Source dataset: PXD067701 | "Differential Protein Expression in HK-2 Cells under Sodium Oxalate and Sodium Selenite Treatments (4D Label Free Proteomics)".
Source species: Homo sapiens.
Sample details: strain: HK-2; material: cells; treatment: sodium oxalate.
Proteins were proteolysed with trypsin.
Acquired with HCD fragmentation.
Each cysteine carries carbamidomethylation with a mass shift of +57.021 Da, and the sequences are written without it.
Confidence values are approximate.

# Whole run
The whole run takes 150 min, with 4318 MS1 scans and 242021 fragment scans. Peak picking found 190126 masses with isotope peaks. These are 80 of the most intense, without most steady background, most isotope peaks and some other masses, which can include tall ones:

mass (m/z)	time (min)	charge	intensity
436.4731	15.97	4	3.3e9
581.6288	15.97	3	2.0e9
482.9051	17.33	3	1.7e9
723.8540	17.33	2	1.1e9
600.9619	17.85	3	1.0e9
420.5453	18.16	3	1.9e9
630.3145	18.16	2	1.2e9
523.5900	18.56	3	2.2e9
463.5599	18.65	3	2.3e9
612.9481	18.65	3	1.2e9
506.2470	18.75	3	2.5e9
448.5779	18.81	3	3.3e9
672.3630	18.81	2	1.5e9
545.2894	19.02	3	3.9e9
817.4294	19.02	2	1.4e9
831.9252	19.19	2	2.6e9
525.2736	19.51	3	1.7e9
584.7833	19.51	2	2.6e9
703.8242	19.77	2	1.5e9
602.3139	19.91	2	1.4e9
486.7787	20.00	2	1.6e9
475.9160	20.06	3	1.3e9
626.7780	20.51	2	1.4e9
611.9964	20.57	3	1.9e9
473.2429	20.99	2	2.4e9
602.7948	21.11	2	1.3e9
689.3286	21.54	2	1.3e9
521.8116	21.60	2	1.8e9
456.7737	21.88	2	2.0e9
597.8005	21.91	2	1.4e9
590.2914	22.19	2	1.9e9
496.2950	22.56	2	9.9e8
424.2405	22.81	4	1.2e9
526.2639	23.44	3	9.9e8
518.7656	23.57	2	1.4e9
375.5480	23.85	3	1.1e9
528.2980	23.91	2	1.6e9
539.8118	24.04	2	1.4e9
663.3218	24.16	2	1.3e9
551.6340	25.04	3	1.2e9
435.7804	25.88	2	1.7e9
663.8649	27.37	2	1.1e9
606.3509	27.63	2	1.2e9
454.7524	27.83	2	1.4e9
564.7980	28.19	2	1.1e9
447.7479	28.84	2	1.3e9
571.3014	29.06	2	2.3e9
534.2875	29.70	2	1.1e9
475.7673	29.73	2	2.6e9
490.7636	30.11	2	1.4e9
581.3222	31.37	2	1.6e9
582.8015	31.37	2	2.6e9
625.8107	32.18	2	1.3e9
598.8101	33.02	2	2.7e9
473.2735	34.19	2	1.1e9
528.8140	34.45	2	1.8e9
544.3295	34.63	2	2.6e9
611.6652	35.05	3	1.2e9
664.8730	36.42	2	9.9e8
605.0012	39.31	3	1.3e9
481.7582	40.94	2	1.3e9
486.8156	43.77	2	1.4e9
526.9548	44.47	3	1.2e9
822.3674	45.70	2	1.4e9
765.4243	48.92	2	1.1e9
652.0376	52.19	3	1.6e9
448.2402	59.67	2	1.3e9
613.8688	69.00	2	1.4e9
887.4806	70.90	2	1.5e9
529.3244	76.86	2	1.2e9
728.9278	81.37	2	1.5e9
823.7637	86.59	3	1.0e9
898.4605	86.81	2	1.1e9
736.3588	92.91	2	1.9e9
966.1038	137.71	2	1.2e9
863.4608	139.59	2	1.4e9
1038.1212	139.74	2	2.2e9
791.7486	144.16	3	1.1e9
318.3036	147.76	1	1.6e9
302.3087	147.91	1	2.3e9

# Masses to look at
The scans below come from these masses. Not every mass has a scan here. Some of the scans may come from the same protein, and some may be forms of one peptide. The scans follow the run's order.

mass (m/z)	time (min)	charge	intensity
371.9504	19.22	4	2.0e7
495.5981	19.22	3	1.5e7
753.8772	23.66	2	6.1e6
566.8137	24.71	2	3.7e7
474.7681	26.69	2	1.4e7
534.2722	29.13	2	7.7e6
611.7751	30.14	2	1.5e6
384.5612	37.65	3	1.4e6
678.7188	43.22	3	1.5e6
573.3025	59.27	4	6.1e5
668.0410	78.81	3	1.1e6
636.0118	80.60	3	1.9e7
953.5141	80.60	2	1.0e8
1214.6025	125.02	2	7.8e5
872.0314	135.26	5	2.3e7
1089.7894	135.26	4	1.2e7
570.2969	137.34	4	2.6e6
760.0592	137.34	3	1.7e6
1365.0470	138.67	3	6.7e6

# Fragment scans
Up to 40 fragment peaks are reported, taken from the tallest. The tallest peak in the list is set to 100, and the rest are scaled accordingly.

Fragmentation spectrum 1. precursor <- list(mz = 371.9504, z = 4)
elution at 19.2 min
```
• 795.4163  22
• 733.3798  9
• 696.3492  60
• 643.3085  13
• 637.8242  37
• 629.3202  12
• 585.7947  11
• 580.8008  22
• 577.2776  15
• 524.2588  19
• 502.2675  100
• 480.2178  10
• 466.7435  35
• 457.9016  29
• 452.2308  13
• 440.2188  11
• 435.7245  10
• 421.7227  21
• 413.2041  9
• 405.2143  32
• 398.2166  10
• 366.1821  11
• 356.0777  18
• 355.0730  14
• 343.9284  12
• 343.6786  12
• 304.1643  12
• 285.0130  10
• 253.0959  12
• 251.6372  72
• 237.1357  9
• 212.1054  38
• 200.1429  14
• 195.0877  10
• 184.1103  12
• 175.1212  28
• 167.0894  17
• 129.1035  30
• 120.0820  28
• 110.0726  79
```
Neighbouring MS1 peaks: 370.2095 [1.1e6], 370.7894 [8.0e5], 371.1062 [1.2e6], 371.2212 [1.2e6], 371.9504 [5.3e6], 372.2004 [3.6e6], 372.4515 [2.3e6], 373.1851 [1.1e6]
Candidates: {"LPNLDHVGHPTER": "99%"}
Source protein: NADH-cytochrome b5 reductase 3 (CYB5R3, P00387)
Interpreted peaks:
110.0726 → immonium H
175.1212 → y1
184.1103 → int. PN-28
195.0877 → int. GH
212.1054 → int. PN
237.1357 → int. HV
251.6372 → y4^2
253.0959 → int. DH
304.1643 → y2
343.6786 → y12^4
343.9284 → y12^4 isotope
366.1821 → int. LDH
398.2166 → y7^2
405.2143 → y3
440.2188 → int. PNLD
457.9016 → y12^3
466.7435 → y8^2
502.2675 → y4
524.2588 → y9^2
577.2776 → int. PNLDH
580.8008 → y10^2
637.8242 → y11^2
696.3492 → y6
795.4163 → y7

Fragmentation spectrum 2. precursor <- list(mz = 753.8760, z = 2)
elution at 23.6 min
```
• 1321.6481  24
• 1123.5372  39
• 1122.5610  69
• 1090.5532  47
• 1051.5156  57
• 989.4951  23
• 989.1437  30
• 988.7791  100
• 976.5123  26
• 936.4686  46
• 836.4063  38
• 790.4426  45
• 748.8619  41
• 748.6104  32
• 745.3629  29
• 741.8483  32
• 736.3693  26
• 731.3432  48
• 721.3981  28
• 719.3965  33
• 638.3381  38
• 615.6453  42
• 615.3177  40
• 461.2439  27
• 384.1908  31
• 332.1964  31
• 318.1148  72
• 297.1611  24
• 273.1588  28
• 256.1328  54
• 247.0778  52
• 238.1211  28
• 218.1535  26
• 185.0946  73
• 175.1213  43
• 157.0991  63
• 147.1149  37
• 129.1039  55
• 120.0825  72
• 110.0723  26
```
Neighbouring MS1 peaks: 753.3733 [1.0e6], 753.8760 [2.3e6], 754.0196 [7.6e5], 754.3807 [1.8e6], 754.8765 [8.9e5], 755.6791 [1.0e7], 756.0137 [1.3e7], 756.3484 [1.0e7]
Candidates: {"DMAVNWAGGLHHAK": "99%"}
Source protein: Histone deacetylase 2 (HDAC2, Q92769)
Interpreted peaks:
110.0723 → immonium H
129.1039 → y1-18
147.1149 → y1
218.1535 → y2
247.0778 → b2
318.1148 → b3
719.3965 → y7
745.3629 → p-17^2
790.4426 → y8
976.5123 → y9
1090.5532 → y10

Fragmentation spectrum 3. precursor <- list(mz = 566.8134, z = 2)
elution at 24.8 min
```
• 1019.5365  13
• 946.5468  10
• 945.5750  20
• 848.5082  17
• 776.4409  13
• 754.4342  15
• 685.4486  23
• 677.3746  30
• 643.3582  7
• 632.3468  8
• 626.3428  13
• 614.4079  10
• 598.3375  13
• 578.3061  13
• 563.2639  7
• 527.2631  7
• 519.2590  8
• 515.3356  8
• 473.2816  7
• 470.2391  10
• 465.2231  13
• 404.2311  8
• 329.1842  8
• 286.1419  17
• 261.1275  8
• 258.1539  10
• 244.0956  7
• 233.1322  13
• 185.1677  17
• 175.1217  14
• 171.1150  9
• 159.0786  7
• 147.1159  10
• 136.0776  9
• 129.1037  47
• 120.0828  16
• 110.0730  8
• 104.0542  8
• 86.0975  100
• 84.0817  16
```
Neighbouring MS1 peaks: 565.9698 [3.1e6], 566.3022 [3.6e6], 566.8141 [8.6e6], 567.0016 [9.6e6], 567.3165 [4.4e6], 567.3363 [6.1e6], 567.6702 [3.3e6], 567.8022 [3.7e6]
Candidates: {"IGDAVVISCAK": "99%"}
Source protein: Proliferating cell nuclear antigen (PCNA, P12004)
Interpreted peaks:
84.0817 → immonium K-17
86.0975 → immonium L/I
129.1037 → y1-18
147.1159 → y1
171.1150 → b2
244.0956 → int. GDA
286.1419 → b3
465.2231 → y4
578.3061 → y5
677.3746 → y6
776.4409 → y7
1019.5365 → y10

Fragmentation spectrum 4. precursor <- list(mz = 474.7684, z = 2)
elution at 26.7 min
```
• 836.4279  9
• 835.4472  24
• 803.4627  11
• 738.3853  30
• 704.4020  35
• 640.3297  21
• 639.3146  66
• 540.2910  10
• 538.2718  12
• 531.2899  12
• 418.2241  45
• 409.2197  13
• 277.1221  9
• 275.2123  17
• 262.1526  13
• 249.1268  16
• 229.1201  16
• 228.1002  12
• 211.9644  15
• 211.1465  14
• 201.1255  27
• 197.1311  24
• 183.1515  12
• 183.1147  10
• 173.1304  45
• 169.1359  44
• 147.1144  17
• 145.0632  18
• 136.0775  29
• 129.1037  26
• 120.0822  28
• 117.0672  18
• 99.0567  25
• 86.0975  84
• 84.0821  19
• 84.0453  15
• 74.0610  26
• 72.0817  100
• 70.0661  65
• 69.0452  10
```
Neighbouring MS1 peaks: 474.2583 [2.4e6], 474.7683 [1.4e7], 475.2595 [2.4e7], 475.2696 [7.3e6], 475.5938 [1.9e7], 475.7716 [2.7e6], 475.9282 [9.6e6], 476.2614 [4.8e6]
Candidates: {"IPVTFESR": "99%"}
Source protein: Heat shock protein beta-1 (HSPB1, P04792)
Interpreted peaks:
70.0661 → immonium P
72.0817 → immonium V
74.0610 → immonium T
84.0453 → immonium E-18
86.0975 → immonium L/I
120.0822 → immonium F
169.1359 → int. PV-28
173.1304 → int. VT-28
183.1147 → int. VT-18
183.1515 → a2
197.1311 → int. PV
201.1255 → int. VT
211.1465 → b2
249.1268 → int. TF
262.1526 → y2
277.1221 → int. FE
409.2197 → y7-18^2
418.2241 → y7^2
538.2718 → y4
639.3146 → y5
738.3853 → y6
835.4472 → y7

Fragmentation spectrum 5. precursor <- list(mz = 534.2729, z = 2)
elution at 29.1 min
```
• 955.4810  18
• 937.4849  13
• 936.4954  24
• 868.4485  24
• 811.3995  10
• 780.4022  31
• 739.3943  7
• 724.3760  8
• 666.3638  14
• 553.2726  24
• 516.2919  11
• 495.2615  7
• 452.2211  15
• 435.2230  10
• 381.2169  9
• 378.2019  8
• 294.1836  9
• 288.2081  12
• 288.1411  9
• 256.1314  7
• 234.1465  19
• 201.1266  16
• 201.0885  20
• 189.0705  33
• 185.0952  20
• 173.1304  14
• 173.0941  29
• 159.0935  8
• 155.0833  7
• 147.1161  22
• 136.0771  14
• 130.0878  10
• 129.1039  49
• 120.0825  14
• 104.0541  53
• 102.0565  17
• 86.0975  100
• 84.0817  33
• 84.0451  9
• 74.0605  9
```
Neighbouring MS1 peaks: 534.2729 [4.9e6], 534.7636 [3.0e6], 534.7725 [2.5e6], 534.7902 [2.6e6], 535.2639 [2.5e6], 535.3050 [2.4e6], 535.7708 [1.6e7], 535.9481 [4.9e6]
Candidates: {"MGVNLTSMSK": "99%"}
Source protein: Proliferating cell nuclear antigen (PCNA, P12004)
Interpreted peaks:
74.0605 → immonium T
84.0817 → immonium K-17
86.0975 → immonium L/I
104.0541 → immonium M
129.1039 → y1-18
130.0878 → y1-17
147.1161 → y1
189.0705 → b2
234.1465 → y2
288.1411 → b3
452.2211 → y4
553.2726 → y5
666.3638 → y6
780.4022 → y7
936.4954 → y9

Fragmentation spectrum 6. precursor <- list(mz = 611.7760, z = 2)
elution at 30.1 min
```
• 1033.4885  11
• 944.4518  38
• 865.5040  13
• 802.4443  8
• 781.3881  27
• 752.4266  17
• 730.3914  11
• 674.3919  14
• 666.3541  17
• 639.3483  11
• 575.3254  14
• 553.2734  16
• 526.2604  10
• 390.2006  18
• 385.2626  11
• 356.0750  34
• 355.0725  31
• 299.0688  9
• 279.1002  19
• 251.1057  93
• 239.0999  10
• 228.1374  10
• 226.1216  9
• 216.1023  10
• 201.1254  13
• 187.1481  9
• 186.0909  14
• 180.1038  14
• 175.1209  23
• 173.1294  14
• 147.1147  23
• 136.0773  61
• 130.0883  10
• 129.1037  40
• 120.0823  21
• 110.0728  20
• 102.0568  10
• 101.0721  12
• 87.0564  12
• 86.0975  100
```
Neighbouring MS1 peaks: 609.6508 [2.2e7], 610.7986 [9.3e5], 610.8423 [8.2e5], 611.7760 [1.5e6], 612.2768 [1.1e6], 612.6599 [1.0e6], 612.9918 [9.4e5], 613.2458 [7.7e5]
Candidates: {"DYYDLYGGEK": "99%"}
Source protein: Tyrosine-protein phosphatase non-receptor type 11 (PTPN11, Q06124)
Interpreted peaks:
86.0975 → immonium L/I
102.0568 → immonium E
129.1037 → y1-18
130.0883 → y1-17
136.0773 → immonium Y
147.1147 → y1
251.1057 → a2
279.1002 → b2
390.2006 → y4
553.2734 → y5
666.3541 → y6
781.3881 → y7
944.4518 → y8

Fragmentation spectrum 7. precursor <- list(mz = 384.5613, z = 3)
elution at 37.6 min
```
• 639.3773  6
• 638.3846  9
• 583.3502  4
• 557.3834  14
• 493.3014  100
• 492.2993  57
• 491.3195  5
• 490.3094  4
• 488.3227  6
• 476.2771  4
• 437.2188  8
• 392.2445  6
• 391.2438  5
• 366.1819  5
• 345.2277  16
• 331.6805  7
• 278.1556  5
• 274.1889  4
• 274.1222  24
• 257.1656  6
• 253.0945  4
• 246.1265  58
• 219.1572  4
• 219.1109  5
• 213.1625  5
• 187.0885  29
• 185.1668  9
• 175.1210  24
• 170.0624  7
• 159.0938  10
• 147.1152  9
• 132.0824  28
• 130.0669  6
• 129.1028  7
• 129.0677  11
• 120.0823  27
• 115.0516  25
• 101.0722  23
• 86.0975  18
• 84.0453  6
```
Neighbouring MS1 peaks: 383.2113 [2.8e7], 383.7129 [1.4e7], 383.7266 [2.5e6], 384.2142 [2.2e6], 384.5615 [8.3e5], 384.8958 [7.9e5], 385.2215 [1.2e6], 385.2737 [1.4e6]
Candidates: {"DHLAVQSLIR": "65%", "none of these": "35%"}
Source protein: 2-oxoglutarate dehydrogenase complex component E1 (OGDH, Q02218) (or a close relative), if the peptide is right
Interpreted peaks:
84.0453 → immonium Q-17
86.0975 → immonium L/I
101.0722 → immonium Q
175.1210 → y1
219.1109 → b4^2
253.0945 → b2
366.1819 → b3
437.2188 → b4
488.3227 → y4

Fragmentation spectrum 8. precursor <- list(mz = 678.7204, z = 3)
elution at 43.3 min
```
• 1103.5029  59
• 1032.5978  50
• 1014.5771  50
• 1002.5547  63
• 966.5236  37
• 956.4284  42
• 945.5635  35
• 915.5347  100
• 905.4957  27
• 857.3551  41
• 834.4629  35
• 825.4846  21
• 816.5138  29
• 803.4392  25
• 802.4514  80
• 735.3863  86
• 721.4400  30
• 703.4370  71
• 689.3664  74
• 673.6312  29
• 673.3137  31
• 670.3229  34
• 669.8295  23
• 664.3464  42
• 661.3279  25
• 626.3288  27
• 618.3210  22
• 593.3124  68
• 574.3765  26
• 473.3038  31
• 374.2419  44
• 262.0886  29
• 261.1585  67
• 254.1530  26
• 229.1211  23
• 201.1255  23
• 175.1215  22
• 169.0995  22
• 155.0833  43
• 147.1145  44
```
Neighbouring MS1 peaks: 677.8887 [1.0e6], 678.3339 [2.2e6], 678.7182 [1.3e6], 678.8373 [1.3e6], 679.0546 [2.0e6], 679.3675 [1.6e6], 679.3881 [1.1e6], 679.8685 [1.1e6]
Candidates: {"RPLPPAAIESPAVAAPAYSR": "99%"}
Source protein: Heat shock protein beta-1 (HSPB1, P04792)
Interpreted peaks:
175.1215 → y1
593.3124 → y5
664.3464 → y6
703.4370 → b7
735.3863 → y7
816.5138 → b8
834.4629 → y8
905.4957 → y9
945.5635 → b9
1002.5547 → y10
1014.5771 → b10-18
1032.5978 → b10

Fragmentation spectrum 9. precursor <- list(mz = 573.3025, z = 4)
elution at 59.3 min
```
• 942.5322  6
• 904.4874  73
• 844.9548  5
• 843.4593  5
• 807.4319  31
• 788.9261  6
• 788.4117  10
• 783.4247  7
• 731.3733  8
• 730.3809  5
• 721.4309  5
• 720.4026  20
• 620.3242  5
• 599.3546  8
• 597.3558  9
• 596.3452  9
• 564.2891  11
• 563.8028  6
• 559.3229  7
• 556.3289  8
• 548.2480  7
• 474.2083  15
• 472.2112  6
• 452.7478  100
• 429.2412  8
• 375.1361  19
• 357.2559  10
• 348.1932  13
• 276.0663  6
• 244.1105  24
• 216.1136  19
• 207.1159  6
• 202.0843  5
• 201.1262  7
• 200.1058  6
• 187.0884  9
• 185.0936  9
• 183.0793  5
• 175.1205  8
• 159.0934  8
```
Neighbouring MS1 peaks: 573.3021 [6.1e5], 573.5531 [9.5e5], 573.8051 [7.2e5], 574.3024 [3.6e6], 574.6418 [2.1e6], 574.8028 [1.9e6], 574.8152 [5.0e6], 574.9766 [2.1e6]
Candidates: {"AQESWLNSNLQHVVVIHCR": "90%"}
Source protein: Tensin-3 (TNS3, Q68CZ2)
Interpreted peaks:
159.0934 → immonium W
175.1205 → y1
183.0793 → b2-17
200.1058 → b2
472.2112 → y3
783.4247 → y6
788.4117 → y13^2
844.9548 → y14^2

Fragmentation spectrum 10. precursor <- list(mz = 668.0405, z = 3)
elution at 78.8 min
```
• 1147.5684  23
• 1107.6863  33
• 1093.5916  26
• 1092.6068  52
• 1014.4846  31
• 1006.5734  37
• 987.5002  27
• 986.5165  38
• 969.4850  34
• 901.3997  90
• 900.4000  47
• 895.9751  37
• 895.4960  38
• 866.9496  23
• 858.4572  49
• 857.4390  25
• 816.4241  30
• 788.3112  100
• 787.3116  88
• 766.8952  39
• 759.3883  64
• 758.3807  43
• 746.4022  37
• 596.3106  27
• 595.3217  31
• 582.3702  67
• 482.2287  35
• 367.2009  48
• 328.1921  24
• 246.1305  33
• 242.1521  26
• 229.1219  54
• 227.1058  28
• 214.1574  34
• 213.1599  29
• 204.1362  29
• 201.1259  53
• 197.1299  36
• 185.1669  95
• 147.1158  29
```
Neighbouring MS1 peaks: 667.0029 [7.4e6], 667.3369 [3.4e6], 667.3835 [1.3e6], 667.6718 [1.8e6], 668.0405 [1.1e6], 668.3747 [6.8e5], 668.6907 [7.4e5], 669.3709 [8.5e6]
Candidates: {"VINICAHVLDDVAPGPAIK": "60%", "none of these": "40%"}
Source protein: Huntingtin (HTT, P42858), if the peptide is right
Interpreted peaks:
185.1669 → a2
213.1599 → b2
582.3702 → y6
759.3883 → b14^2

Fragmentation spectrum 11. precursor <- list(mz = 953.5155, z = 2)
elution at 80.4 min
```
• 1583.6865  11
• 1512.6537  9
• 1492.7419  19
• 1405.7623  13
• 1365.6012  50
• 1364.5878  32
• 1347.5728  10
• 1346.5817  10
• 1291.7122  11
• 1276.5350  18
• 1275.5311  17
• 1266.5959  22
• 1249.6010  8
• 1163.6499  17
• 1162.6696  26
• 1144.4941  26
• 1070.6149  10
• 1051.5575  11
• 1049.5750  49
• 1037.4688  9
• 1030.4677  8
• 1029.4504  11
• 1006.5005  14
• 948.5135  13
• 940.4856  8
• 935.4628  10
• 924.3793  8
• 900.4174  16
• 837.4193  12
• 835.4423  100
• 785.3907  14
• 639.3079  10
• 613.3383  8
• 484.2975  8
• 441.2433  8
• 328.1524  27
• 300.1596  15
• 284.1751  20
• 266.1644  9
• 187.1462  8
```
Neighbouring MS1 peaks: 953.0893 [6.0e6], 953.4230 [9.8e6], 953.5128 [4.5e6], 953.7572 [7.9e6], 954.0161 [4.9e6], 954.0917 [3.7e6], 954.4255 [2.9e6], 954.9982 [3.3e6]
Candidates: {"LATQSNEITIPVTFESR": "90%"}
Source protein: Heat shock protein beta-1 (HSPB1, P04792)
Interpreted peaks:
639.3079 → y5
835.4423 → y7
940.4856 → b9-18
948.5135 → y8
1049.5750 → y9
1162.6696 → y10
1291.7122 → y11
1405.7623 → y12
1492.7419 → y13

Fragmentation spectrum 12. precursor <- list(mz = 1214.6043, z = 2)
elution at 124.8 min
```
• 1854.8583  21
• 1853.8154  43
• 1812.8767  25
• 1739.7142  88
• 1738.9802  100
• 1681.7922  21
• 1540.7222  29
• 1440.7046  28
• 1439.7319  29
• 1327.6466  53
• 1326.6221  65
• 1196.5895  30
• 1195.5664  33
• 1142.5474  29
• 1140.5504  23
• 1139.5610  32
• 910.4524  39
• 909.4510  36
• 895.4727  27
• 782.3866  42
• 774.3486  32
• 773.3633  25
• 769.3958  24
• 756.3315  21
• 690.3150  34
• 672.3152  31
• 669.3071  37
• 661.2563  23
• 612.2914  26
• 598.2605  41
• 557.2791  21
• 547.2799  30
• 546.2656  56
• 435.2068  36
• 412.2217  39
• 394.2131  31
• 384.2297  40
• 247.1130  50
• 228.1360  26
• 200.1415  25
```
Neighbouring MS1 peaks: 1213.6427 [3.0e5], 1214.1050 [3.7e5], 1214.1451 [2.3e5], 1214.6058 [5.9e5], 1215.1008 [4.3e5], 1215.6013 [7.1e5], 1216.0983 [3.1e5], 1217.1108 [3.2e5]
Candidates: {"SGPGLYDPTTIMNADILAYCQK": "90%"}
Source protein: Protein cornichon homolog 1 (CNIH1, O95406)
Interpreted peaks:
394.2131 → b5-18
412.2217 → b5
435.2068 → y3
557.2791 → b6-18
598.2605 → y4
669.3071 → y5
690.3150 → b7
782.3866 → y6
895.4727 → y7
1142.5474 → y20^2
1195.5664 → y10
1326.6221 → y11
1540.7222 → y13
1812.8767 → b18-18

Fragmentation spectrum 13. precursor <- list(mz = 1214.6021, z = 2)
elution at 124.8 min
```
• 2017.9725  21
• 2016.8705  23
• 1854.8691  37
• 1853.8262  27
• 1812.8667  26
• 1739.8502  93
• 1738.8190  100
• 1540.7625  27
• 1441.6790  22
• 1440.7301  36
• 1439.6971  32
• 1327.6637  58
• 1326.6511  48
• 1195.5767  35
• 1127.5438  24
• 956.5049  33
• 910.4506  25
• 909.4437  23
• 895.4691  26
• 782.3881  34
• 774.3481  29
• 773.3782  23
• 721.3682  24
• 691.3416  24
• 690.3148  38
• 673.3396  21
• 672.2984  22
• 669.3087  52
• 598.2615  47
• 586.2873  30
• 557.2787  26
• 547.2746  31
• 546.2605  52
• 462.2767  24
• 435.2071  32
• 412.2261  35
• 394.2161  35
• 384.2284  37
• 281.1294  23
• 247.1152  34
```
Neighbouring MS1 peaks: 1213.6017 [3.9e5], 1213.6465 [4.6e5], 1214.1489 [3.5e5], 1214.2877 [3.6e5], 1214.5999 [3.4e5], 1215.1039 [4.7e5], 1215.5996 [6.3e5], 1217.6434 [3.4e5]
Same precursor as scan 12 and at about the same time. Shared peaks include scan 12's b5, b7, y3, y4, y5, y6, y7 and y10.
Candidates: {"SGPGLYDPTTIMNADILAYCQK": "90%"}
Source protein: Protein cornichon homolog 1 (CNIH1, O95406)
Interpreted peaks:
281.1294 → b4-18
394.2161 → b5-18
412.2261 → b5
435.2071 → y3
546.2605 → int. PGLYD
557.2787 → b6-18
598.2615 → y4
669.3087 → y5
672.2984 → b7-18
690.3148 → b7
782.3881 → y6
895.4691 → y7
1195.5767 → y10
1439.6971 → y12
1540.7625 → y13
1738.8190 → y15
1812.8667 → b18-18

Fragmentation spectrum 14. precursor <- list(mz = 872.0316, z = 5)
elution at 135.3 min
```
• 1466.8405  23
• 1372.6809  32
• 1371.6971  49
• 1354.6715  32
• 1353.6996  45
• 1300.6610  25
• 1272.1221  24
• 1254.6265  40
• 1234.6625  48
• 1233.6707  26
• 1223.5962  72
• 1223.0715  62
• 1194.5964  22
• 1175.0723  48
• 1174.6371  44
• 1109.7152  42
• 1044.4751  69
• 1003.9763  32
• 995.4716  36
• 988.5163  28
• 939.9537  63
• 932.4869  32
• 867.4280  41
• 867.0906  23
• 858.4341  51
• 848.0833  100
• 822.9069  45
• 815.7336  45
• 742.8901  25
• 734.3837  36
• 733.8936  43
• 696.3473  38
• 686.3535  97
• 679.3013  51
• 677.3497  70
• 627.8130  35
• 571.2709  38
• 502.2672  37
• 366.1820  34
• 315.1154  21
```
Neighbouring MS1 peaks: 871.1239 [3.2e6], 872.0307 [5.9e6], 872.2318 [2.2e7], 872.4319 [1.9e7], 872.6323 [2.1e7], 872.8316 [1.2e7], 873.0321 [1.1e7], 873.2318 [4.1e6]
Candidates: {"DHLPPPEEEPLVLMCGPPPMIQYACLPNLDHVGHPTER": "90%"}
Source protein: NADH-cytochrome b5 reductase 3 (CYB5R3, P00387)
Interpreted peaks:
315.1154 → int. CGP
366.1820 → b3
502.2672 → y4
571.2709 → b10^2
627.8130 → b11^2
677.3497 → b12^2
679.3013 → int. PPPEEE
686.3535 → y12^2
696.3473 → y6
733.8936 → b13^2
734.3837 → y13-17^2
742.8901 → y13^2
815.7336 → y21^3
822.9069 → y14^2
848.0833 → y22^3
858.4341 → y15^2
867.0906 → y23^3
867.4280 → y23^3 isotope
932.4869 → y8
939.9537 → y16^2
995.4716 → y17-17^2
1003.9763 → y17^2
1044.4751 → b9
1223.0715 → y21^2
1254.6265 → b11
1353.6996 → b12
1354.6715 → y12-17
1371.6971 → y12

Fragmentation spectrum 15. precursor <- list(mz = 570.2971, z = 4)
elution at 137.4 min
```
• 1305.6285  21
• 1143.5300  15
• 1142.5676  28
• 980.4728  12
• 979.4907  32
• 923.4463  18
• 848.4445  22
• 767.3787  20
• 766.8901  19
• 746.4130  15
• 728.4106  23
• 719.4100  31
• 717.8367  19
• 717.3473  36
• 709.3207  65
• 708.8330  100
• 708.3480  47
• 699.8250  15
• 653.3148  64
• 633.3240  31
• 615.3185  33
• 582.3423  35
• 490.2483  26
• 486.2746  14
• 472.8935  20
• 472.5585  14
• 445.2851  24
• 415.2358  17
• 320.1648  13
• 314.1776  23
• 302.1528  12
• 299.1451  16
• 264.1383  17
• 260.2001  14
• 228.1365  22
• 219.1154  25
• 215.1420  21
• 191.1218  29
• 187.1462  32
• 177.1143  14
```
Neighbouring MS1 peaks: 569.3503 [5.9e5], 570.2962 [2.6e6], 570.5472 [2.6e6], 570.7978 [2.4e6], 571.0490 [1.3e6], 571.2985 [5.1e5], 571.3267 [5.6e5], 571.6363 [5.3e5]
Candidates: {"FATLAELVQYYMEHHGQLK": "99%"}
Source protein: Tyrosine-protein phosphatase non-receptor type 11 (PTPN11, Q06124)
Interpreted peaks:
187.1462 → int. TL-28
191.1218 → a2
215.1420 → int. TL
219.1154 → b2
228.1365 → int. VQ
260.2001 → y2
302.1528 → b3-18
314.1776 → int. LAE
320.1648 → b3
415.2358 → b4-18
445.2851 → y4
486.2746 → b5-18
490.2483 → y8^2
582.3423 → y5
615.3185 → b6-18
633.3240 → b6
653.3148 → y10^2
708.3480 → y11-18^2
708.8330 → y11-17^2
717.3473 → y11^2
719.4100 → y6
728.4106 → b7-18
746.4130 → b7
766.8901 → y12^2
848.4445 → y7
979.4907 → y8
1142.5676 → y9
1305.6285 → y10

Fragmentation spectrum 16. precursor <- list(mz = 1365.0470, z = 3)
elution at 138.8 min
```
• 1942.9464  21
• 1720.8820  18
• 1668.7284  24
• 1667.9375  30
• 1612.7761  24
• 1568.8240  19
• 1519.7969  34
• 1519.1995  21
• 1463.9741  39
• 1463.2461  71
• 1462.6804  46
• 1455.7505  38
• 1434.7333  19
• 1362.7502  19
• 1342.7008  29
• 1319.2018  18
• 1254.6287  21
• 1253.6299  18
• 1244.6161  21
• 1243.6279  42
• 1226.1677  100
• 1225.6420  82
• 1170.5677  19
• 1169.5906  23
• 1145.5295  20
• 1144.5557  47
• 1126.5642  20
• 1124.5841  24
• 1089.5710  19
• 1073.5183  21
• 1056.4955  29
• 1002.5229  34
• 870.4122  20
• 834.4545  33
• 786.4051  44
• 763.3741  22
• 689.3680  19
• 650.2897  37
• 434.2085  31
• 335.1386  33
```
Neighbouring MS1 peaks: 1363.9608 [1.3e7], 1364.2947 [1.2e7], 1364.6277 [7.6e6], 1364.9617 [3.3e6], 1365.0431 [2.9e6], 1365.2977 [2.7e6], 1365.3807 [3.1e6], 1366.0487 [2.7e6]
Candidates: {"LPEEWSQWLGGSSWPGYVRPLPPAAIESPAVAAPAYSR": "60%", "none of these": "40%"}
Source protein: Heat shock protein beta-1 (HSPB1, P04792), if the peptide is right
Interpreted peaks:
834.4545 → y8
870.4122 → b7
1002.5229 → y10
1056.4955 → b8
1089.5710 → y11
1169.5906 → b9
1225.6420 → y24^2
1253.6299 → b22-17^2
1455.7505 → y15-18

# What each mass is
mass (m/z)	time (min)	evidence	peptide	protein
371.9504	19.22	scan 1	LPNLDHVGHPTER	CYB5R3
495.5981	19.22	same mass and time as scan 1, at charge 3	LPNLDHVGHPTER	CYB5R3
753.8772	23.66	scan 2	DMAVNWAGGLHHAK	HDAC2
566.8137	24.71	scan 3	IGDAVVISCAK	PCNA
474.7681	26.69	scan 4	IPVTFESR	HSPB1
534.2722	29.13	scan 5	MGVNLTSMSK	PCNA
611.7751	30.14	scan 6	DYYDLYGGEK	PTPN11
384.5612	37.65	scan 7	DHLAVQSLIR (uncertain)	OGDH (or a close relative), if the peptide is right
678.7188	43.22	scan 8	RPLPPAAIESPAVAAPAYSR	HSPB1
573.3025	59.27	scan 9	AQESWLNSNLQHVVVIHCR	TNS3
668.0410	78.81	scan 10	VINICAHVLDDVAPGPAIK (uncertain)	HTT, if the peptide is right
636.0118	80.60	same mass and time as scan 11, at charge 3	LATQSNEITIPVTFESR	HSPB1
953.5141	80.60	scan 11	LATQSNEITIPVTFESR	HSPB1
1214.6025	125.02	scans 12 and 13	SGPGLYDPTTIMNADILAYCQK	CNIH1
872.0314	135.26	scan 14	DHLPPPEEEPLVLMCGPPPMIQYACLPNLDHVGHPTER	CYB5R3
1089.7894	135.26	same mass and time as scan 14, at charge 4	DHLPPPEEEPLVLMCGPPPMIQYACLPNLDHVGHPTER	CYB5R3
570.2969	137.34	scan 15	FATLAELVQYYMEHHGQLK	PTPN11
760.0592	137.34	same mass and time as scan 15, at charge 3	FATLAELVQYYMEHHGQLK	PTPN11
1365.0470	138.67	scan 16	LPEEWSQWLGGSSWPGYVRPLPPAAIESPAVAAPAYSR (uncertain)	HSPB1, if the peptide is right

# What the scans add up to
- Scans 1 and 14: 2 peptides of NADH-cytochrome b5 reductase 3 (CYB5R3, P00387). These scans cover residues 260-297 of its 301 residues.
- Scans 3 and 5: 2 peptides of Proliferating cell nuclear antigen (PCNA, P12004). These scans cover residues 68-77 and 154-164 of its 261 residues.
- Scans 4, 8 and 11: 3 peptides of Heat shock protein beta-1 (HSPB1, P04792). These scans cover residues 56-75 and 172-188 of its 205 residues. Scan 16 may belong here too.
- Scans 6 and 15: 2 peptides of Tyrosine-protein phosphatase non-receptor type 11 (PTPN11, Q06124). These scans cover residues 61-89 of its 593 residues.